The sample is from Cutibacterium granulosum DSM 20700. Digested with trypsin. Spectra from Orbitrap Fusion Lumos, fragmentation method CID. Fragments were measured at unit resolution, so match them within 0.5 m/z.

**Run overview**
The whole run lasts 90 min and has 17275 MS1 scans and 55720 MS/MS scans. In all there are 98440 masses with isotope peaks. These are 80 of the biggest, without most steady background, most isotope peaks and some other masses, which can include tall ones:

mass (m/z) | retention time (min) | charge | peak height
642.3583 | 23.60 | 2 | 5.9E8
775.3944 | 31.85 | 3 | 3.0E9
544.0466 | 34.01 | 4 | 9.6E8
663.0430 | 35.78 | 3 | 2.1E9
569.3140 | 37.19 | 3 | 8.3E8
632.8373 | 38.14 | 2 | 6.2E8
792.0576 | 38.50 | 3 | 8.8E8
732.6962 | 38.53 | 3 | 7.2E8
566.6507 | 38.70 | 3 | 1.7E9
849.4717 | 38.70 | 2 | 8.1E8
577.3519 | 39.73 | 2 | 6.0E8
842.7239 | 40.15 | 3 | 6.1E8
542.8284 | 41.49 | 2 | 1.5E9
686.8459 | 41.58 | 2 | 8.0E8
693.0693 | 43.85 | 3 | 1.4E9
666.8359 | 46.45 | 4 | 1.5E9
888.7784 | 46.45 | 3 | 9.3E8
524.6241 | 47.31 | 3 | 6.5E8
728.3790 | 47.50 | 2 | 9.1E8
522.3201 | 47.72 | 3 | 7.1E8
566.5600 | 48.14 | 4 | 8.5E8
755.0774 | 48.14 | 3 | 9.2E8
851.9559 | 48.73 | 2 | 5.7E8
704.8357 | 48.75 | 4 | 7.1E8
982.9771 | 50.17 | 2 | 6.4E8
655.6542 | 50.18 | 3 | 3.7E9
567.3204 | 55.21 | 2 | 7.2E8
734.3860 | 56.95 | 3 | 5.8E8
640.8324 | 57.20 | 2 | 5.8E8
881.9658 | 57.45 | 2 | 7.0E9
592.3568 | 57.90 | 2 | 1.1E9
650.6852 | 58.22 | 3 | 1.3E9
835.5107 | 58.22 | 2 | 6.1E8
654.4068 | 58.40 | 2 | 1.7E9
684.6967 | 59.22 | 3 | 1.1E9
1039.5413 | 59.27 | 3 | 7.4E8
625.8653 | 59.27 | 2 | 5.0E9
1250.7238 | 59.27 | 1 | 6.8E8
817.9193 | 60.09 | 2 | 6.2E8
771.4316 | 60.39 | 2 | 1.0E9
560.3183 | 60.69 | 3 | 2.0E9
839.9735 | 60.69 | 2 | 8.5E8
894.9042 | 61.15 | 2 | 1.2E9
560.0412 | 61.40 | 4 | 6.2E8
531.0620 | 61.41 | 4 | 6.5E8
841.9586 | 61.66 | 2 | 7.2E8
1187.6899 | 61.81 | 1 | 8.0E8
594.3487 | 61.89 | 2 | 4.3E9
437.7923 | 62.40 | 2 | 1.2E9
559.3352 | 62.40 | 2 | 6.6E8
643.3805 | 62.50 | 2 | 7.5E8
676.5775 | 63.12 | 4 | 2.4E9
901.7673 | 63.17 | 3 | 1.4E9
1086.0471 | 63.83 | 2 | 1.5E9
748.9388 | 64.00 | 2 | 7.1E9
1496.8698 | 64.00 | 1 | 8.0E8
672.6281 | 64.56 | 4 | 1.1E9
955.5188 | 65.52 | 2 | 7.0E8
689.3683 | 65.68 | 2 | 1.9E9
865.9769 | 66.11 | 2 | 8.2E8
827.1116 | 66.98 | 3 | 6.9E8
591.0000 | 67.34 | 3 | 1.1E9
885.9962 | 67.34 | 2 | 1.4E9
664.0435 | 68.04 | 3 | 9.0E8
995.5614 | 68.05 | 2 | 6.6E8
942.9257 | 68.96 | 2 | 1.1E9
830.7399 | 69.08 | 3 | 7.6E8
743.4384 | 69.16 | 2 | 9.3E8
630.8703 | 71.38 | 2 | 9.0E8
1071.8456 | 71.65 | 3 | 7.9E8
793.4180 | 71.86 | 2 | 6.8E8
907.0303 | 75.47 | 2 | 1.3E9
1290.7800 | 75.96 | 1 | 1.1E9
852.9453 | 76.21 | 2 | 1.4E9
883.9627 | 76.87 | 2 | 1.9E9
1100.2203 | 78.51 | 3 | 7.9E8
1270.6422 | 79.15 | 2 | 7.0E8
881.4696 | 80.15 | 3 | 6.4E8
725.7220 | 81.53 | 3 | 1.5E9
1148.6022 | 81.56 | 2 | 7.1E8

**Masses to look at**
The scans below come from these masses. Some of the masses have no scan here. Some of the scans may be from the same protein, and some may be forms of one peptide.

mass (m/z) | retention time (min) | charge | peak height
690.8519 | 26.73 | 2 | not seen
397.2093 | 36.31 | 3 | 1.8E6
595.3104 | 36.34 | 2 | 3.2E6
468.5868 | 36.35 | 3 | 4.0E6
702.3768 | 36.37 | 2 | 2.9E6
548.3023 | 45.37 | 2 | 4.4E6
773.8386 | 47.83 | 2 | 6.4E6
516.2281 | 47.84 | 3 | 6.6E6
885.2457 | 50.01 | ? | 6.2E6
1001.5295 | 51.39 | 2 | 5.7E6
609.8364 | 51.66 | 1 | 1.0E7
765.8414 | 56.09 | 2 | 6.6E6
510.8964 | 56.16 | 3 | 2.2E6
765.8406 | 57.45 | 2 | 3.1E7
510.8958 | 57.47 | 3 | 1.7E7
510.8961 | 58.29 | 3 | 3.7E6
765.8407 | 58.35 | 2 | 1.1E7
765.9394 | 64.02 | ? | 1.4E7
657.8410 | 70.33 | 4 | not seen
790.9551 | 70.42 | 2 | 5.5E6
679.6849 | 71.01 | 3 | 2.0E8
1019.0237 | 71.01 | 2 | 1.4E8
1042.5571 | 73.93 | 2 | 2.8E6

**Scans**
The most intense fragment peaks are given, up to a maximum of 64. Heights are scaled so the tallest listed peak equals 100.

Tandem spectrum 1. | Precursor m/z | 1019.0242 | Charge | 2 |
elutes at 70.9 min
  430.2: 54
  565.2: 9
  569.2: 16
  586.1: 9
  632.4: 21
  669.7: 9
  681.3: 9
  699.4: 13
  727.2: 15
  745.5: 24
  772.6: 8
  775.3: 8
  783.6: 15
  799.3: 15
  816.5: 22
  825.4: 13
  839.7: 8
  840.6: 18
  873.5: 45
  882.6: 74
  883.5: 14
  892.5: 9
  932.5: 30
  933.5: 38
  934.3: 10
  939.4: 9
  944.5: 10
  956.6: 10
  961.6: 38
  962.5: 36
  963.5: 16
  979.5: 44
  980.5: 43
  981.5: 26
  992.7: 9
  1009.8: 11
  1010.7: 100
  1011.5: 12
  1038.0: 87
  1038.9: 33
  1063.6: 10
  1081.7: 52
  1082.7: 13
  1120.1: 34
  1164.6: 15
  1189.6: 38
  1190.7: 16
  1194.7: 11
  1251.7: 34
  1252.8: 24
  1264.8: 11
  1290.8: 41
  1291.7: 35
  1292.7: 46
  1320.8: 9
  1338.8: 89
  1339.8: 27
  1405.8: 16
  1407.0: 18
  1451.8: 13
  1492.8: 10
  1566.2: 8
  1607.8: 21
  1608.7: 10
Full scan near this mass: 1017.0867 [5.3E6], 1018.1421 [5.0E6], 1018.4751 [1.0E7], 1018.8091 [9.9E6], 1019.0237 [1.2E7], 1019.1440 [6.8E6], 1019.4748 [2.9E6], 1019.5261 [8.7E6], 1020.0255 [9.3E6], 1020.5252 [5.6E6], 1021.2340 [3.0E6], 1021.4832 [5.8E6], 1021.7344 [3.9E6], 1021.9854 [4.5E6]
Peptide call: DAGDLNISGLAHQISDLAAR
Probability: 99%
Ions assigned: y4 = 430.2, y6 = 632.4, b7-H2O = 681.3, b7 = 699.4, y7 = 745.5, y15^2 = 783.6, b9-H2O = 825.4, y16^2 = 839.7, y8 = 873.5, b10 = 956.6, y19^2 = 961.6, y9-H2O = 992.7, y9 = 1010.7, y9 13C = 1011.5, y10-H2O = 1063.6, y10 = 1081.7, y10 13C = 1082.7, b12 = 1164.6, y11 = 1194.7, y12 = 1251.7, y12 13C = 1252.8, b13 = 1292.7, y13-H2O = 1320.8, y13 = 1338.8, y13 13C = 1339.8, b14 = 1405.8, b14 13C = 1407.0, y14 = 1451.8, b15 = 1492.8, b16 = 1607.8, b16 13C = 1608.7

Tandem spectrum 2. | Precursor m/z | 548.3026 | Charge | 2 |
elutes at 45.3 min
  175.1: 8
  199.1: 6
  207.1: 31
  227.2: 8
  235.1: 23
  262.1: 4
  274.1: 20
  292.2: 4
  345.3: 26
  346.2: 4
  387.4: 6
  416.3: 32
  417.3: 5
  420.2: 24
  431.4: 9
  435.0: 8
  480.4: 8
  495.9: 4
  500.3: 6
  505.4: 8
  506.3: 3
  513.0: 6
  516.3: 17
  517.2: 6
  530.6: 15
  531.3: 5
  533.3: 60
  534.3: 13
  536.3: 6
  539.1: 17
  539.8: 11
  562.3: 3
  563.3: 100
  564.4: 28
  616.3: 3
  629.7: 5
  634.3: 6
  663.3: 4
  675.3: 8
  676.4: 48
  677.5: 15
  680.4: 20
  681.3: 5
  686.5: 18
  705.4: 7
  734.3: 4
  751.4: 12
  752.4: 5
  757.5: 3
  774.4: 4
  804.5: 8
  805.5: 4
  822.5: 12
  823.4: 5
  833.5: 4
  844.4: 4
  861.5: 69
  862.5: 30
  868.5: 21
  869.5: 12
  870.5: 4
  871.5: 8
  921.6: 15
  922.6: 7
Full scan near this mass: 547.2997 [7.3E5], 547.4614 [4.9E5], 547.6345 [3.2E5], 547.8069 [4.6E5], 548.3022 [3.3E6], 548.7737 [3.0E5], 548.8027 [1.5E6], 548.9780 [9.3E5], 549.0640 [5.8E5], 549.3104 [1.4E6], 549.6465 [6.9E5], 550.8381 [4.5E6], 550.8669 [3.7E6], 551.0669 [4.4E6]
Peptide call: AYGQIFAAVR
Probability: 99%
Ions assigned: y1 = 175.1, a2 = 207.1, b2 = 235.1, b3-H2O or y2 = 274.1, b3 = 292.2, y3 = 345.3, y4 = 416.3, y4 13C = 417.3, b4 = 420.2, y8^2 = 431.4, b5-NH3 = 516.3, b5-NH3 13C = 517.2, b5 = 533.3, b5 13C = 534.3, y5 = 563.3, y5 13C = 564.4, b6-NH3 = 663.3, y6 = 676.4, y6 13C = 677.5, b6 = 680.4, b6 13C = 681.3, b7-NH3 = 734.3, b7 = 751.4, b7 13C = 752.4, y7 = 804.5, b8 = 822.5, b8 13C = 823.4, y8-NH3 = 844.4, y8 = 861.5, y8 13C = 862.5, b9 = 921.6, b9 13C = 922.6

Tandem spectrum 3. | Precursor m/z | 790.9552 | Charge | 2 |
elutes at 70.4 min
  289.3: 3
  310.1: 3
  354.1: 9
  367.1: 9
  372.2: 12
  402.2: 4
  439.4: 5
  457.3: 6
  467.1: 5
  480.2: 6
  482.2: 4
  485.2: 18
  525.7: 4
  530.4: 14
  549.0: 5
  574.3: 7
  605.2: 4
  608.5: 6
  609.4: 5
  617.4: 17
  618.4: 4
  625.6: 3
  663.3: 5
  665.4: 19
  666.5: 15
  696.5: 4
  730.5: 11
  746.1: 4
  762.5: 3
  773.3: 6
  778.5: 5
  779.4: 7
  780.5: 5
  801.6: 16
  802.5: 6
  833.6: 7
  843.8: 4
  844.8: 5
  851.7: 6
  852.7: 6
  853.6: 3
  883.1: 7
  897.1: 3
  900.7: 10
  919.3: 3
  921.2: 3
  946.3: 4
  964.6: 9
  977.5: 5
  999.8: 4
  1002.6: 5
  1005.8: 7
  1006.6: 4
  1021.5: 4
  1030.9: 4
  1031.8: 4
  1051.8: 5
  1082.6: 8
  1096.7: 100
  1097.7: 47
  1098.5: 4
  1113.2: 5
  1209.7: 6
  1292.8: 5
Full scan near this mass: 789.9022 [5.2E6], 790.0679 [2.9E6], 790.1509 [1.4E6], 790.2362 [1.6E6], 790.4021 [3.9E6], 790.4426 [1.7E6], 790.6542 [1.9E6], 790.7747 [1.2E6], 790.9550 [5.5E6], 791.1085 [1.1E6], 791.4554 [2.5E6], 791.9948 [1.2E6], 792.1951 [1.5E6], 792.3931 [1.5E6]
Peptide call: ELEIPVVALSQLNR
Probability: 99%
Ions assigned: y2 = 289.3, b3-H2O = 354.1, b3 = 372.2, y3 = 402.2, a4 = 457.3, b4 = 485.2, y4 = 530.4, y10^2 = 549.0, y5 = 617.4, y5 13C = 618.4, b6-H2O = 663.3, y6 = 730.5, b7-H2O = 762.5, b7 = 780.5, y7 = 801.6, y7 13C = 802.5, b8-H2O = 833.6, b8 = 851.7, y8 = 900.7, b9 = 964.6, b10 = 1051.8, y10 = 1096.7, y10 13C = 1097.7, y11 = 1209.7, b12 = 1292.8

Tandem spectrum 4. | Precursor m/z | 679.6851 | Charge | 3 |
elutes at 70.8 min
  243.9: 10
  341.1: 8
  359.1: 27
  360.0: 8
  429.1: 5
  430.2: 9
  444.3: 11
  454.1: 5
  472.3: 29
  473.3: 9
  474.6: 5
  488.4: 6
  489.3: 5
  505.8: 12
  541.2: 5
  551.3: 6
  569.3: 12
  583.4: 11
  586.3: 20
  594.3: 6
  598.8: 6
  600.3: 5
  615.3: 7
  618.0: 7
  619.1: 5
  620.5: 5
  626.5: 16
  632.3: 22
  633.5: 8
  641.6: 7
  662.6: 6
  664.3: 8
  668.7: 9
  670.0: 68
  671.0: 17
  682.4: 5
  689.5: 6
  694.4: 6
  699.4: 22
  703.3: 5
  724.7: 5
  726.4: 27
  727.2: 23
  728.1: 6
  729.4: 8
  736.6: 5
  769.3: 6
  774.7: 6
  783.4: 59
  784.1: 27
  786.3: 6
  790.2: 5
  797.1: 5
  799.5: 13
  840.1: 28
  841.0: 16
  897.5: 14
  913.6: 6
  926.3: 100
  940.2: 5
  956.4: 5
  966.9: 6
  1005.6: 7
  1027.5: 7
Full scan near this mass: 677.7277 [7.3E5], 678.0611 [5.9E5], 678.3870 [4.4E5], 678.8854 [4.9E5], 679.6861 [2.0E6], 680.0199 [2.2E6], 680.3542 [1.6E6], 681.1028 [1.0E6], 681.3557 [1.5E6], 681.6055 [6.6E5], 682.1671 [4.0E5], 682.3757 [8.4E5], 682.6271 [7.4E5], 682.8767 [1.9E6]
The same neutral mass as scan 1, at another charge and at about the same time. Recurring here: that scan's b7, b10, y4, y6, y15^2 and y16^2.
Peptide call: DAGDLNISGLAHQISDLAAR
Probability: 99%
Ions assigned: b3 = 243.9, b4-H2O = 341.1, b4 = 359.1, b4 13C = 360.0, y4 = 430.2, a5 = 444.3, b5 = 472.3, b5 13C = 473.3, b6-NH3 = 569.3, b6 = 586.3, y6-NH3 = 615.3, y12^2 = 626.5, y6 = 632.3, y6 13C = 633.5, y13^2 = 670.0, b7-NH3 = 682.4, b7 = 699.4, y14^2 = 726.4, y15^2 = 783.4, b8 = 786.3, y16^2 = 840.1, y17^2 = 897.5, y18^2 = 926.3, b10 = 956.4, b11 = 1027.5

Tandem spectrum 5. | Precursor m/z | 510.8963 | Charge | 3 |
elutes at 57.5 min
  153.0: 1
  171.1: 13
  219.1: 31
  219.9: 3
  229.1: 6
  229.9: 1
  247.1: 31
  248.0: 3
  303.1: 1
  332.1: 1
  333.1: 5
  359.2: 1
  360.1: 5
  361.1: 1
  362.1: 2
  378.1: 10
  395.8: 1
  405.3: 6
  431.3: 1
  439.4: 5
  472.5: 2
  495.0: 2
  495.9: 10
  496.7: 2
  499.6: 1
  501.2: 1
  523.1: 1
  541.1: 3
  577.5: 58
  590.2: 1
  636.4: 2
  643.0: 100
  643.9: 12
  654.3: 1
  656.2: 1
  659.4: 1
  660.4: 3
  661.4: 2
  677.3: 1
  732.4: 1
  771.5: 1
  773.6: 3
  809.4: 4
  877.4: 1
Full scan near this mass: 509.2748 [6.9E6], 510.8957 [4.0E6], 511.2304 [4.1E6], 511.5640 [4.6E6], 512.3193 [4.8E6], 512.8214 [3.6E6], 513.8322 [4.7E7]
Peptide call: DMMYLSLSYDHR
Probability: 99%
Ions assigned: a2 = 219.1, b2-H2O = 229.1, b2 = 247.1, b3-H2O = 360.1, b3-H2O 13C = 361.1, b3 = 378.1, y7^2 = 439.4, y8^2 = 495.9, b4 = 541.1, y9^2 = 577.5, y10^2 = 643.0

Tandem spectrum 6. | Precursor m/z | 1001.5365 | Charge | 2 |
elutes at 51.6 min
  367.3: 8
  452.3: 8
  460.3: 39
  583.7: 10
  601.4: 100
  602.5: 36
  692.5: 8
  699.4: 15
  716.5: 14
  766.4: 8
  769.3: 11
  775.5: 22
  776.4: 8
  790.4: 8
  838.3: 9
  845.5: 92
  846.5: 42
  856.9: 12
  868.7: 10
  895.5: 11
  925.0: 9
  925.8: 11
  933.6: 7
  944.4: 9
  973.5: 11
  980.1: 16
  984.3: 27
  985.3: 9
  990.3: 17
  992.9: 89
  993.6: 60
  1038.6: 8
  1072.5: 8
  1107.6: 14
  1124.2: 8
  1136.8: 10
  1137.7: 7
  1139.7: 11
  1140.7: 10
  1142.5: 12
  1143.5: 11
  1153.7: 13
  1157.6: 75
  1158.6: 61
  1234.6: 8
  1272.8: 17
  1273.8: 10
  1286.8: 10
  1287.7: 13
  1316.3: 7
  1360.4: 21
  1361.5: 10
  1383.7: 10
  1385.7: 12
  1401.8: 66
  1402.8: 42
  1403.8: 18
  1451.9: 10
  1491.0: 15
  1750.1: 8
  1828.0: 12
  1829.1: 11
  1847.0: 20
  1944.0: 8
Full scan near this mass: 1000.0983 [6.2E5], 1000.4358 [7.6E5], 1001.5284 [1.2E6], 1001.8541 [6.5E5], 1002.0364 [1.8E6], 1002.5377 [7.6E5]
Peptide call: RPVVVTNEFDEDTIVIR
Probability: 99%
Ions assigned: b4 = 452.3, y5 = 601.4, y5 13C = 602.5, y6-NH3 = 699.4, y6 = 716.5, b7 = 766.4, y7 = 845.5, y7 13C = 846.5, b8 = 895.5, prec-H2O^2 = 992.9, y9 = 1107.6, b10-H2O = 1139.7, b10-H2O 13C = 1140.7, b10 = 1157.6, b10 13C = 1158.6, b11 = 1286.8, b12-H2O = 1383.7, b12 = 1401.8, b12 13C = 1402.8, y12 = 1451.9, b16 = 1828.0, b16 13C = 1829.1

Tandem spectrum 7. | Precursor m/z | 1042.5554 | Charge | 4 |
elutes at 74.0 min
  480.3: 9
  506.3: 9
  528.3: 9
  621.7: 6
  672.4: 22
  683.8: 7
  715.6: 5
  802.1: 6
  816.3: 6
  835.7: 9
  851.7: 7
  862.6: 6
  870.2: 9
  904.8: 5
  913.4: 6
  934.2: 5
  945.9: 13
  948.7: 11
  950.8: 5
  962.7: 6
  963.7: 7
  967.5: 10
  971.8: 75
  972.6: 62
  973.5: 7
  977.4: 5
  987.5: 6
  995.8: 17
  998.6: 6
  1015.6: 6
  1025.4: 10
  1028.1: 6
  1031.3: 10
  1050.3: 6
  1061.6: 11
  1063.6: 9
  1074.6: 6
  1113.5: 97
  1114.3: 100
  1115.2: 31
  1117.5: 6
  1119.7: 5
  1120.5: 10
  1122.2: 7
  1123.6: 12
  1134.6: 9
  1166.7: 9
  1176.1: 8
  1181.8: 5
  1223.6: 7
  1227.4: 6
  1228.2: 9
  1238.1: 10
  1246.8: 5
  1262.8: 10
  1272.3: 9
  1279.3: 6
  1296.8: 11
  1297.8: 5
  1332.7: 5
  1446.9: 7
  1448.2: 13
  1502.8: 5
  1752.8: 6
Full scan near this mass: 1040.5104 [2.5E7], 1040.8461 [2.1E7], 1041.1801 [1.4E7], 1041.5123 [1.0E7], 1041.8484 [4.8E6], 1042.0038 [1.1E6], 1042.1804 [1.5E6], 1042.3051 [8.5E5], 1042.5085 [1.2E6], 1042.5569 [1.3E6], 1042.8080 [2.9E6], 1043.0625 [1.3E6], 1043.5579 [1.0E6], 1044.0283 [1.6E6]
Peptide call: none found

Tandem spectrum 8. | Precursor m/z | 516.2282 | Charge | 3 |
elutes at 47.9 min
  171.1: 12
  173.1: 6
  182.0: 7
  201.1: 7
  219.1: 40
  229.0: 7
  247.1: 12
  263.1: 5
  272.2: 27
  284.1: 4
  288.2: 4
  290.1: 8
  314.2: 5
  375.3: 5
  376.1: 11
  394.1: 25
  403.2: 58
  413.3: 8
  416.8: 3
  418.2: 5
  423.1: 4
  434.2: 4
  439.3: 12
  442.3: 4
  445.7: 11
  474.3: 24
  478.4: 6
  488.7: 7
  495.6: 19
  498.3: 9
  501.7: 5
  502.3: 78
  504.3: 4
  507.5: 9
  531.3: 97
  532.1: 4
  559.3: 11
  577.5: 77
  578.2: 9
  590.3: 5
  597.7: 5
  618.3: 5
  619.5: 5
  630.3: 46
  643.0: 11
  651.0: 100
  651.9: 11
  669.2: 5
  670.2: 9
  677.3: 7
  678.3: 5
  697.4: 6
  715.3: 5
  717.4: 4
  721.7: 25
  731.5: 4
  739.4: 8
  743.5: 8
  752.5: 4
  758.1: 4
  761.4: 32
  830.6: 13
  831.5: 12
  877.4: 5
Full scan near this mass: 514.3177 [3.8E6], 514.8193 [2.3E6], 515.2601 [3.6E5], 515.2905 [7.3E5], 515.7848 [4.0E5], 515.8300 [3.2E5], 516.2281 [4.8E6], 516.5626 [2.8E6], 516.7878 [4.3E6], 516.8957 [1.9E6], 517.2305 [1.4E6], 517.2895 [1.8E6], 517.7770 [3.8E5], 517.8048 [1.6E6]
Against scan 5, the neutral mass is about 16.00 Da heavier. Recurring here: that scan's b2, y7^2, y8^2 and y9^2. Moved by the same mass, divided by the ion's charge: scan 5's b3 to 394.1, y10^2 to 651.0.
Peptide call: DMM[+15.9949]YLSLSYDHR
Probability: 85%
Other contenders: DM[+15.9949]MYLSLSYDHR (15%)
Ions assigned (top candidate): a2 = 219.1, b2 = 247.1, b3-H2O = 376.1, b3 = 394.1, y7^2 = 439.3, y8^2 = 495.6, y9^2 = 577.5, y4 = 590.3, b10^2 = 618.3, y10^2 = 651.0, b5 = 670.2, y5 = 677.3, b6-H2O = 739.4, y7 = 877.4

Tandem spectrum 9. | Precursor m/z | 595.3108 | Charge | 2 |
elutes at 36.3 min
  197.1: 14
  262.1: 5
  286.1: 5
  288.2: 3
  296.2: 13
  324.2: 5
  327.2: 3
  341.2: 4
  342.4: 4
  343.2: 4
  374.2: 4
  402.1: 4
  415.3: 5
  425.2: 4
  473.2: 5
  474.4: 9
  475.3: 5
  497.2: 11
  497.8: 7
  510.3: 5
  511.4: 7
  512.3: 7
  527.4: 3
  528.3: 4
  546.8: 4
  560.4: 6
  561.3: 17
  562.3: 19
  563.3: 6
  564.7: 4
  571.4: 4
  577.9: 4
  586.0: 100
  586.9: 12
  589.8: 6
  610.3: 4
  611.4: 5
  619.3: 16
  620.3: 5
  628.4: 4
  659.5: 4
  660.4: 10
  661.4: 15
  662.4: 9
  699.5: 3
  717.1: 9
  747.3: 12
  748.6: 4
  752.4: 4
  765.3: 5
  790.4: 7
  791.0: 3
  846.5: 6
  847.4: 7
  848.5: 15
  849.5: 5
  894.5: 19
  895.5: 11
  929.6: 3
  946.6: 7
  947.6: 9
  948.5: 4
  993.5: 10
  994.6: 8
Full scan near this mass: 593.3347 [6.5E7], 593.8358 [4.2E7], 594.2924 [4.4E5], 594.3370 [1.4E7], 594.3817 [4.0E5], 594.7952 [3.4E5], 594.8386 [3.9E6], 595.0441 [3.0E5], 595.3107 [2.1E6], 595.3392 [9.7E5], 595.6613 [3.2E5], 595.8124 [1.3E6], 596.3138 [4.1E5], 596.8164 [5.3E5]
Peptide call: PVVFQGHYSR
Probability: 99%
Ions assigned: b2 = 197.1, y2 = 262.1, b3 = 296.2, a4 = 415.3, y8^2 = 497.2, y9^2 = 546.8, y4 = 562.3, y4 13C = 563.3, b5 = 571.4, prec-H2O^2 = 586.0, b6-H2O = 610.3, y5 = 619.3, y5 13C = 620.3, b6 = 628.4, y6 = 747.3, b7 = 765.3, y7 = 894.5, y7 13C = 895.5, y8 = 993.5, y8 13C = 994.6

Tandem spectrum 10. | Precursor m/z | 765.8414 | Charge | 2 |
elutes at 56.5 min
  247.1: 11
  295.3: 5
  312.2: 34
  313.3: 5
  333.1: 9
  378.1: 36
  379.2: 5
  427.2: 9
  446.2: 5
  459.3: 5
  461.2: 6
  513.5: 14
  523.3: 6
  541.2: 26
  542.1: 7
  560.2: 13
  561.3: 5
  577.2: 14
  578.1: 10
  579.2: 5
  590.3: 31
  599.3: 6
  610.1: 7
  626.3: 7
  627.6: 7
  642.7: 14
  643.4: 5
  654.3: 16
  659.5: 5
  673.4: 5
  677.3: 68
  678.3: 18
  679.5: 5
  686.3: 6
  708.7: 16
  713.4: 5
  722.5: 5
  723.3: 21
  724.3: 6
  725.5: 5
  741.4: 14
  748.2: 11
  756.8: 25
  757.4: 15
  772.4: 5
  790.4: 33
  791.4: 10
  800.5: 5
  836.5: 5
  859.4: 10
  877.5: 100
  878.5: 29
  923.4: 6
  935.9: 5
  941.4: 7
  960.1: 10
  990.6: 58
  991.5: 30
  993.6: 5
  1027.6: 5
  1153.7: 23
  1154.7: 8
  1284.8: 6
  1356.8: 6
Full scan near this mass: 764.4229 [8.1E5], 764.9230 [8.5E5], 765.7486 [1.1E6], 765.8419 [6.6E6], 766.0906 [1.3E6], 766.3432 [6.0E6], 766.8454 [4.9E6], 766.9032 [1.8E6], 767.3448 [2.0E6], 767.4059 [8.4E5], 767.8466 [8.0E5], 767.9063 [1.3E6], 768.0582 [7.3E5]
The same neutral mass as scan 5, in a different charge state. The peaks in common include that scan's b2, b3, b4, y9^2 and y10^2.
Peptide call: DMMYLSLSYDHR
Probability: 99%
Ions assigned: b2 = 247.1, y2-NH3 = 295.3, y2 = 312.2, b3 = 378.1, b3 13C = 379.2, y3 = 427.2, b4-H2O = 523.3, b4 = 541.2, b4 13C = 542.1, y9^2 = 577.2, y4 = 590.3, a5 = 626.3, y10^2 = 642.7, b5 = 654.3, y5 = 677.3, y5 13C = 678.3, a6 = 713.4, b6-H2O = 723.3, b6-H2O 13C = 724.3, b6 = 741.4, prec-H2O^2 = 756.8, y6-H2O = 772.4, y6 = 790.4, y6 13C = 791.4, b7-H2O = 836.5, y7-H2O = 859.4, y7 = 877.5, y7 13C = 878.5, b8-H2O = 923.4, b8 = 941.4, y8 = 990.6, y8 13C = 991.5, y9 = 1153.7, y9 13C = 1154.7, y10 = 1284.8

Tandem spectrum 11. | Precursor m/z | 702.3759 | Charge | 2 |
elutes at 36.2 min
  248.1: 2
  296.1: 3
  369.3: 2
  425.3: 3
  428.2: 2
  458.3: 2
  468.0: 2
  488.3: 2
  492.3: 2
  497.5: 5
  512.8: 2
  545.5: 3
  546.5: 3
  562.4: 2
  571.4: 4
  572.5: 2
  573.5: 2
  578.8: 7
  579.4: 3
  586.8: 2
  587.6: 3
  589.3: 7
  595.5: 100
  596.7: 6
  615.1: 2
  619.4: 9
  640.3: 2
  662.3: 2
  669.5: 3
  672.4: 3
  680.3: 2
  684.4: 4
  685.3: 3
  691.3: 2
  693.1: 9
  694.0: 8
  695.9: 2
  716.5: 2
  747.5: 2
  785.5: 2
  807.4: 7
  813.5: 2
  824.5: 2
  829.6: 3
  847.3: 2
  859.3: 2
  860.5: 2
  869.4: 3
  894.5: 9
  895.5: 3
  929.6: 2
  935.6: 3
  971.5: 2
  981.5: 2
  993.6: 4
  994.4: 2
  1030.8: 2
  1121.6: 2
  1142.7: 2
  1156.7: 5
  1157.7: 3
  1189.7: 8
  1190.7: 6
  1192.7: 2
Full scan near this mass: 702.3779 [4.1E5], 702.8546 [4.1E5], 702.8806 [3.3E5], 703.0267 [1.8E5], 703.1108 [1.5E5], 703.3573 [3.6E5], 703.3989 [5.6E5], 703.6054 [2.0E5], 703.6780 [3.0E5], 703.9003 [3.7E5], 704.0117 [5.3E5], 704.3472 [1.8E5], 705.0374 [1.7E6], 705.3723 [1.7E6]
Relative to scan 9, this peptide measures about 214.13 Da heavier. Recurring here: scan 9's y4, y5, y6, y7, y8 and y8^2.
Peptide call: TIPVVFQGHYSR
Probability: 99%
Ions assigned: y3 = 425.3, y8^2 = 497.5, y4-NH3 = 545.5, y4 = 562.4, y10^2 = 595.5, y5 = 619.4, prec-H2O^2 = 693.1, y6 = 747.5, y7 = 894.5, y7 13C = 895.5, y8 = 993.6, y8 13C = 994.4, y10 = 1189.7, y10 13C = 1190.7

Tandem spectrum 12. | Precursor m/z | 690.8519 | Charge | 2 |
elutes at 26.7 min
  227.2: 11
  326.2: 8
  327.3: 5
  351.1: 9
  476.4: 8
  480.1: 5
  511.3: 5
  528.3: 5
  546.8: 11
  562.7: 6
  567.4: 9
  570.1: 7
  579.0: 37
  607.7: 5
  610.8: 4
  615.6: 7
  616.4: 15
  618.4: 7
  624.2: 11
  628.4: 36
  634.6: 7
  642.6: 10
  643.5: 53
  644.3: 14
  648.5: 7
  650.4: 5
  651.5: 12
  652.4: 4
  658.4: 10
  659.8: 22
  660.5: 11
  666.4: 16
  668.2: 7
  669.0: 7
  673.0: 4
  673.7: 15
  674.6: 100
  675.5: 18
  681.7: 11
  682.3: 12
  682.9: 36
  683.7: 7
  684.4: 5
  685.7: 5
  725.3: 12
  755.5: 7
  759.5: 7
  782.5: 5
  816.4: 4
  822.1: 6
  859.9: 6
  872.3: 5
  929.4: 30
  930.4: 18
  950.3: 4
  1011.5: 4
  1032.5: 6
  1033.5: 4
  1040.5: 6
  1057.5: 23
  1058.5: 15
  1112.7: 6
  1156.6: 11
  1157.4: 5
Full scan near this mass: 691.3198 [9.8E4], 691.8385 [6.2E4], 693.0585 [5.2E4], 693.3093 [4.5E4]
Peptide call: unassigned

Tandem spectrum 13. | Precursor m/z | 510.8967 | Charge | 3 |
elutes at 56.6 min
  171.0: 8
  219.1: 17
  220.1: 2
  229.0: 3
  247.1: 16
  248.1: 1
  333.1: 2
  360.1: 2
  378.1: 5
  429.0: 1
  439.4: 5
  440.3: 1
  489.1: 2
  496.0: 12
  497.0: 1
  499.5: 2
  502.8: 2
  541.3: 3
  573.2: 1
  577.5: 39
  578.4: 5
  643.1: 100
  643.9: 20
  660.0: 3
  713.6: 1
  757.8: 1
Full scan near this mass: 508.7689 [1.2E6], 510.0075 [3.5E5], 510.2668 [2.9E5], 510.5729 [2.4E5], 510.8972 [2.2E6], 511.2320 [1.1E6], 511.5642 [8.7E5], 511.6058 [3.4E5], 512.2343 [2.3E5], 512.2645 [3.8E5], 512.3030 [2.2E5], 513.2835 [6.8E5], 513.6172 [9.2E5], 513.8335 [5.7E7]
Same neutral mass as scan 10, in a different charge state and at about the same time. Recurring here: that scan's b2, b3, b4, y9^2 and y10^2.
Peptide call: DMMYLSLSYDHR
Probability: 90%
Ions assigned: a2 = 219.1, b2-H2O = 229.0, b2 = 247.1, b3-H2O = 360.1, b3 = 378.1, y7^2 = 439.4, y8^2 = 496.0, b4 = 541.3, y9^2 = 577.5, y10^2 = 643.1

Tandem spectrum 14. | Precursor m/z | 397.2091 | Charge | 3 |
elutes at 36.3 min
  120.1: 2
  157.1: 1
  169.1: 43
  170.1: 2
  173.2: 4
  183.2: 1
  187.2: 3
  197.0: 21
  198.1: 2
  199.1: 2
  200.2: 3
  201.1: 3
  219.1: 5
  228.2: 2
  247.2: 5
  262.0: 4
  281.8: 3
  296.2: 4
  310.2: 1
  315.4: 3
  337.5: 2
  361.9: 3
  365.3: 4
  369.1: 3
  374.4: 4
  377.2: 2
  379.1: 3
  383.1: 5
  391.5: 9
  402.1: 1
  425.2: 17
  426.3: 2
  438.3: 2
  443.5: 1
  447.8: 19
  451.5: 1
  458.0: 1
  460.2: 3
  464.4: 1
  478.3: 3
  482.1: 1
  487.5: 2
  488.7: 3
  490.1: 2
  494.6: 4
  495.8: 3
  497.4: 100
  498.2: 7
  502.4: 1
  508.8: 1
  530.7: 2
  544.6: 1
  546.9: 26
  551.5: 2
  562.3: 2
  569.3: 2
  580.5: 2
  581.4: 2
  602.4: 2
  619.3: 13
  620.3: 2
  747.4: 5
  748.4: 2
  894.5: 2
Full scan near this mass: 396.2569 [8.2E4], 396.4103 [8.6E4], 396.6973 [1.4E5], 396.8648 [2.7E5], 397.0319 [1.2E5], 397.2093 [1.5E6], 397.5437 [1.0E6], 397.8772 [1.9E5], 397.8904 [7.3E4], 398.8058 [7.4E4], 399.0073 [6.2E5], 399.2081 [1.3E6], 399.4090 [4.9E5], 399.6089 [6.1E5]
The same neutral mass as scan 9, at another charge and at about the same time. The peaks in common include scan 9's b2, b3, y2, y4, y5, y7, y8^2 and y9^2.
Peptide call: PVVFQGHYSR
Probability: 99%
Ions assigned: Imm-F = 120.1, a2 = 169.1, b2 = 197.0, y2 = 262.0, y4^2 = 281.8, b3 = 296.2, b7^2 = 383.1, prec-H2O^3 = 391.5, y3 = 425.2, y3 13C = 426.3, y7^2 = 447.8, y8^2 = 497.4, y9^2 = 546.9, y4 = 562.3, y5 = 619.3, y5 13C = 620.3, y7 = 894.5

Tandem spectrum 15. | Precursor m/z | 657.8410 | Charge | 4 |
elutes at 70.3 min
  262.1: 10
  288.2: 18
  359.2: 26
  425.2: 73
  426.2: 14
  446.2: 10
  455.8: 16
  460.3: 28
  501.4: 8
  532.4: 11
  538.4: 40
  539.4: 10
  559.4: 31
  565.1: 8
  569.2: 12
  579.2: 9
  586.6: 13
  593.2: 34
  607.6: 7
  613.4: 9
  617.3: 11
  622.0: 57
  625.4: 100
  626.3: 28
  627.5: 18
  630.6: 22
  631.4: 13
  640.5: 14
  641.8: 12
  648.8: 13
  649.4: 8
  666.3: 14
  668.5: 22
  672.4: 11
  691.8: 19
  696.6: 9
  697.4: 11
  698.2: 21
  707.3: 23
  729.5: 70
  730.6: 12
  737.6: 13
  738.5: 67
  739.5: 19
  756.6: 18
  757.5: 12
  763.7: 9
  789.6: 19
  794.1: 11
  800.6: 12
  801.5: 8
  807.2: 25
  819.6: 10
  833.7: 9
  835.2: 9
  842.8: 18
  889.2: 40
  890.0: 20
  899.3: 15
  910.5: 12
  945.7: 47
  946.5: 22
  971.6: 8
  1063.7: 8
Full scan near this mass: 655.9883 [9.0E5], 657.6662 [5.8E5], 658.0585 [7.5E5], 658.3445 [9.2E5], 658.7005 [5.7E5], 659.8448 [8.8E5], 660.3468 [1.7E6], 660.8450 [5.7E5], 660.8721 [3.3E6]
Peptide call: GRDFYRPAHETIFDAILSLYSR at M+1
Probability: 90%
Ions assigned: y2 = 262.1, y3 = 425.2, y3 13C = 426.2, y4 = 538.4, y4 13C = 539.4, b15^3 or y10^2 = 593.2, y5-H2O = 607.6, y5 = 625.4, y5 13C = 626.3, y11^2 = 649.4, y6 = 738.5, y6 13C = 739.5, b15^2 = 889.2, b16^2 = 945.7

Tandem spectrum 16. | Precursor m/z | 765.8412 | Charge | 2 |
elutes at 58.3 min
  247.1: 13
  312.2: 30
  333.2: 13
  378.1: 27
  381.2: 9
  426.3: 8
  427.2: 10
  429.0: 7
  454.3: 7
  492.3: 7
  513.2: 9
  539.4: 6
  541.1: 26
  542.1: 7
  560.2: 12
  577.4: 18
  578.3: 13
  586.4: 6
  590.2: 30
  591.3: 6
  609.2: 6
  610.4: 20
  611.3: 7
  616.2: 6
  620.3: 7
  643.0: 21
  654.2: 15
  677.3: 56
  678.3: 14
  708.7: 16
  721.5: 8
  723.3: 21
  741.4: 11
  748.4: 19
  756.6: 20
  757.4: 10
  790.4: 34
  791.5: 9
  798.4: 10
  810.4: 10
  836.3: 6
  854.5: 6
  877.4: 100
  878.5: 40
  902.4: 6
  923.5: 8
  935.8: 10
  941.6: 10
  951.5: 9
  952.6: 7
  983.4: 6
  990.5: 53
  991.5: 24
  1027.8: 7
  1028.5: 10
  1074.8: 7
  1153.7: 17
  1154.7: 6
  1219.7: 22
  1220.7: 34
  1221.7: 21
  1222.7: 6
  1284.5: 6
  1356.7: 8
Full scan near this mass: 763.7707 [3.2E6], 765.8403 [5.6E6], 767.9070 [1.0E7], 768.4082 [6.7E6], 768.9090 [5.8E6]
The same precursor as scan 10, but 2 min later. The peaks in common include scan 10's y5, y6, y7, y8, y9, y9^2, y10 and y10^2.
Peptide call: DMMYLSLSYDHR
Probability: 99%
Ions assigned: b2 = 247.1, y2 = 312.2, b3 = 378.1, y3 = 427.2, a4 = 513.2, b4 = 541.1, b4 13C = 542.1, y9^2 = 577.4, y4 = 590.2, y4 13C = 591.3, y10^2 = 643.0, b5 = 654.2, y5 = 677.3, y5 13C = 678.3, y11^2 = 708.7, b6-H2O = 723.3, b6 = 741.4, y6 = 790.4, y6 13C = 791.5, b7-H2O = 836.3, b7 = 854.5, y7 = 877.4, y7 13C = 878.5, b8-H2O = 923.5, y8 = 990.5, y8 13C = 991.5, y9 = 1153.7, y9 13C = 1154.7, y10 = 1284.5, b11 = 1356.7

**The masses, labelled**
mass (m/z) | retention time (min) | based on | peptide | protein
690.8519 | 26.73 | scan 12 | no label | -
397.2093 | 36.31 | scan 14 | PVVFQGHYSR | Replicative DNA helicase (A0A9X5LTW7)
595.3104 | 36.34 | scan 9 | PVVFQGHYSR | Replicative DNA helicase (A0A9X5LTW7)
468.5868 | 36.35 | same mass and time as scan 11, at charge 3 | TIPVVFQGHYSR | Replicative DNA helicase (A0A9X5LTW7)
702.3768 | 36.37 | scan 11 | TIPVVFQGHYSR | Replicative DNA helicase (A0A9X5LTW7)
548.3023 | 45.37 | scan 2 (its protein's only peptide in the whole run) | AYGQIFAAVR | Twitching motility protein PilT (A0A9X5LUI8) (rests on one peptide)
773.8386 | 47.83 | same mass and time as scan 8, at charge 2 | DMM[+15.9949]YLSLSYDHR (site uncertain) | Dihydrolipoamide acyltransferase (A0A9X5R0G5)
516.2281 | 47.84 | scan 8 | DMM[+15.9949]YLSLSYDHR (site uncertain) | Dihydrolipoamide acyltransferase (A0A9X5R0G5)
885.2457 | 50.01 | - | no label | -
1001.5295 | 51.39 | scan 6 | RPVVVTNEFDEDTIVIR | Dihydrolipoamide acyltransferase (A0A9X5R0G5)
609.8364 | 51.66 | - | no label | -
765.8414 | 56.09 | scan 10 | DMMYLSLSYDHR | Dihydrolipoamide acyltransferase (A0A9X5R0G5)
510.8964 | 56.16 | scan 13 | DMMYLSLSYDHR | Dihydrolipoamide acyltransferase (A0A9X5R0G5)
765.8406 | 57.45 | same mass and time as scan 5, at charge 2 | DMMYLSLSYDHR | Dihydrolipoamide acyltransferase (A0A9X5R0G5)
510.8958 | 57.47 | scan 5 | DMMYLSLSYDHR | Dihydrolipoamide acyltransferase (A0A9X5R0G5)
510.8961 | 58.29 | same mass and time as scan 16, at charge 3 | DMMYLSLSYDHR | Dihydrolipoamide acyltransferase (A0A9X5R0G5)
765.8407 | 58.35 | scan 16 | DMMYLSLSYDHR | Dihydrolipoamide acyltransferase (A0A9X5R0G5)
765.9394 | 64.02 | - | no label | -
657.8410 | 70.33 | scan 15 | GRDFYRPAHETIFDAILSLYSR at M+1 | Replicative DNA helicase (A0A9X5LTW7)
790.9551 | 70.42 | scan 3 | ELEIPVVALSQLNR | Replicative DNA helicase (A0A9X5LTW7)
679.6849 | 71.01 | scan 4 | DAGDLNISGLAHQISDLAAR | Dihydrolipoamide acyltransferase (A0A9X5R0G5)
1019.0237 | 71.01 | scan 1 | DAGDLNISGLAHQISDLAAR | Dihydrolipoamide acyltransferase (A0A9X5R0G5)
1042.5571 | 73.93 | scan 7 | no label | -

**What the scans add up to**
- Scans 1, 4, 5, 6, 8, 10, 13 and 16: 3 peptides of Dihydrolipoamide acyltransferase (L860_08340, A0A9X5R0G5). These scans cover residues 282-301 and 350-378 of its 405 residues.
- Scans 3, 9, 11, 14 and 15: 4 peptides of Replicative DNA helicase (L860_08730, A0A9X5LTW7). These scans cover residues 47-68, 358-371 and 432-443 of its 449 residues.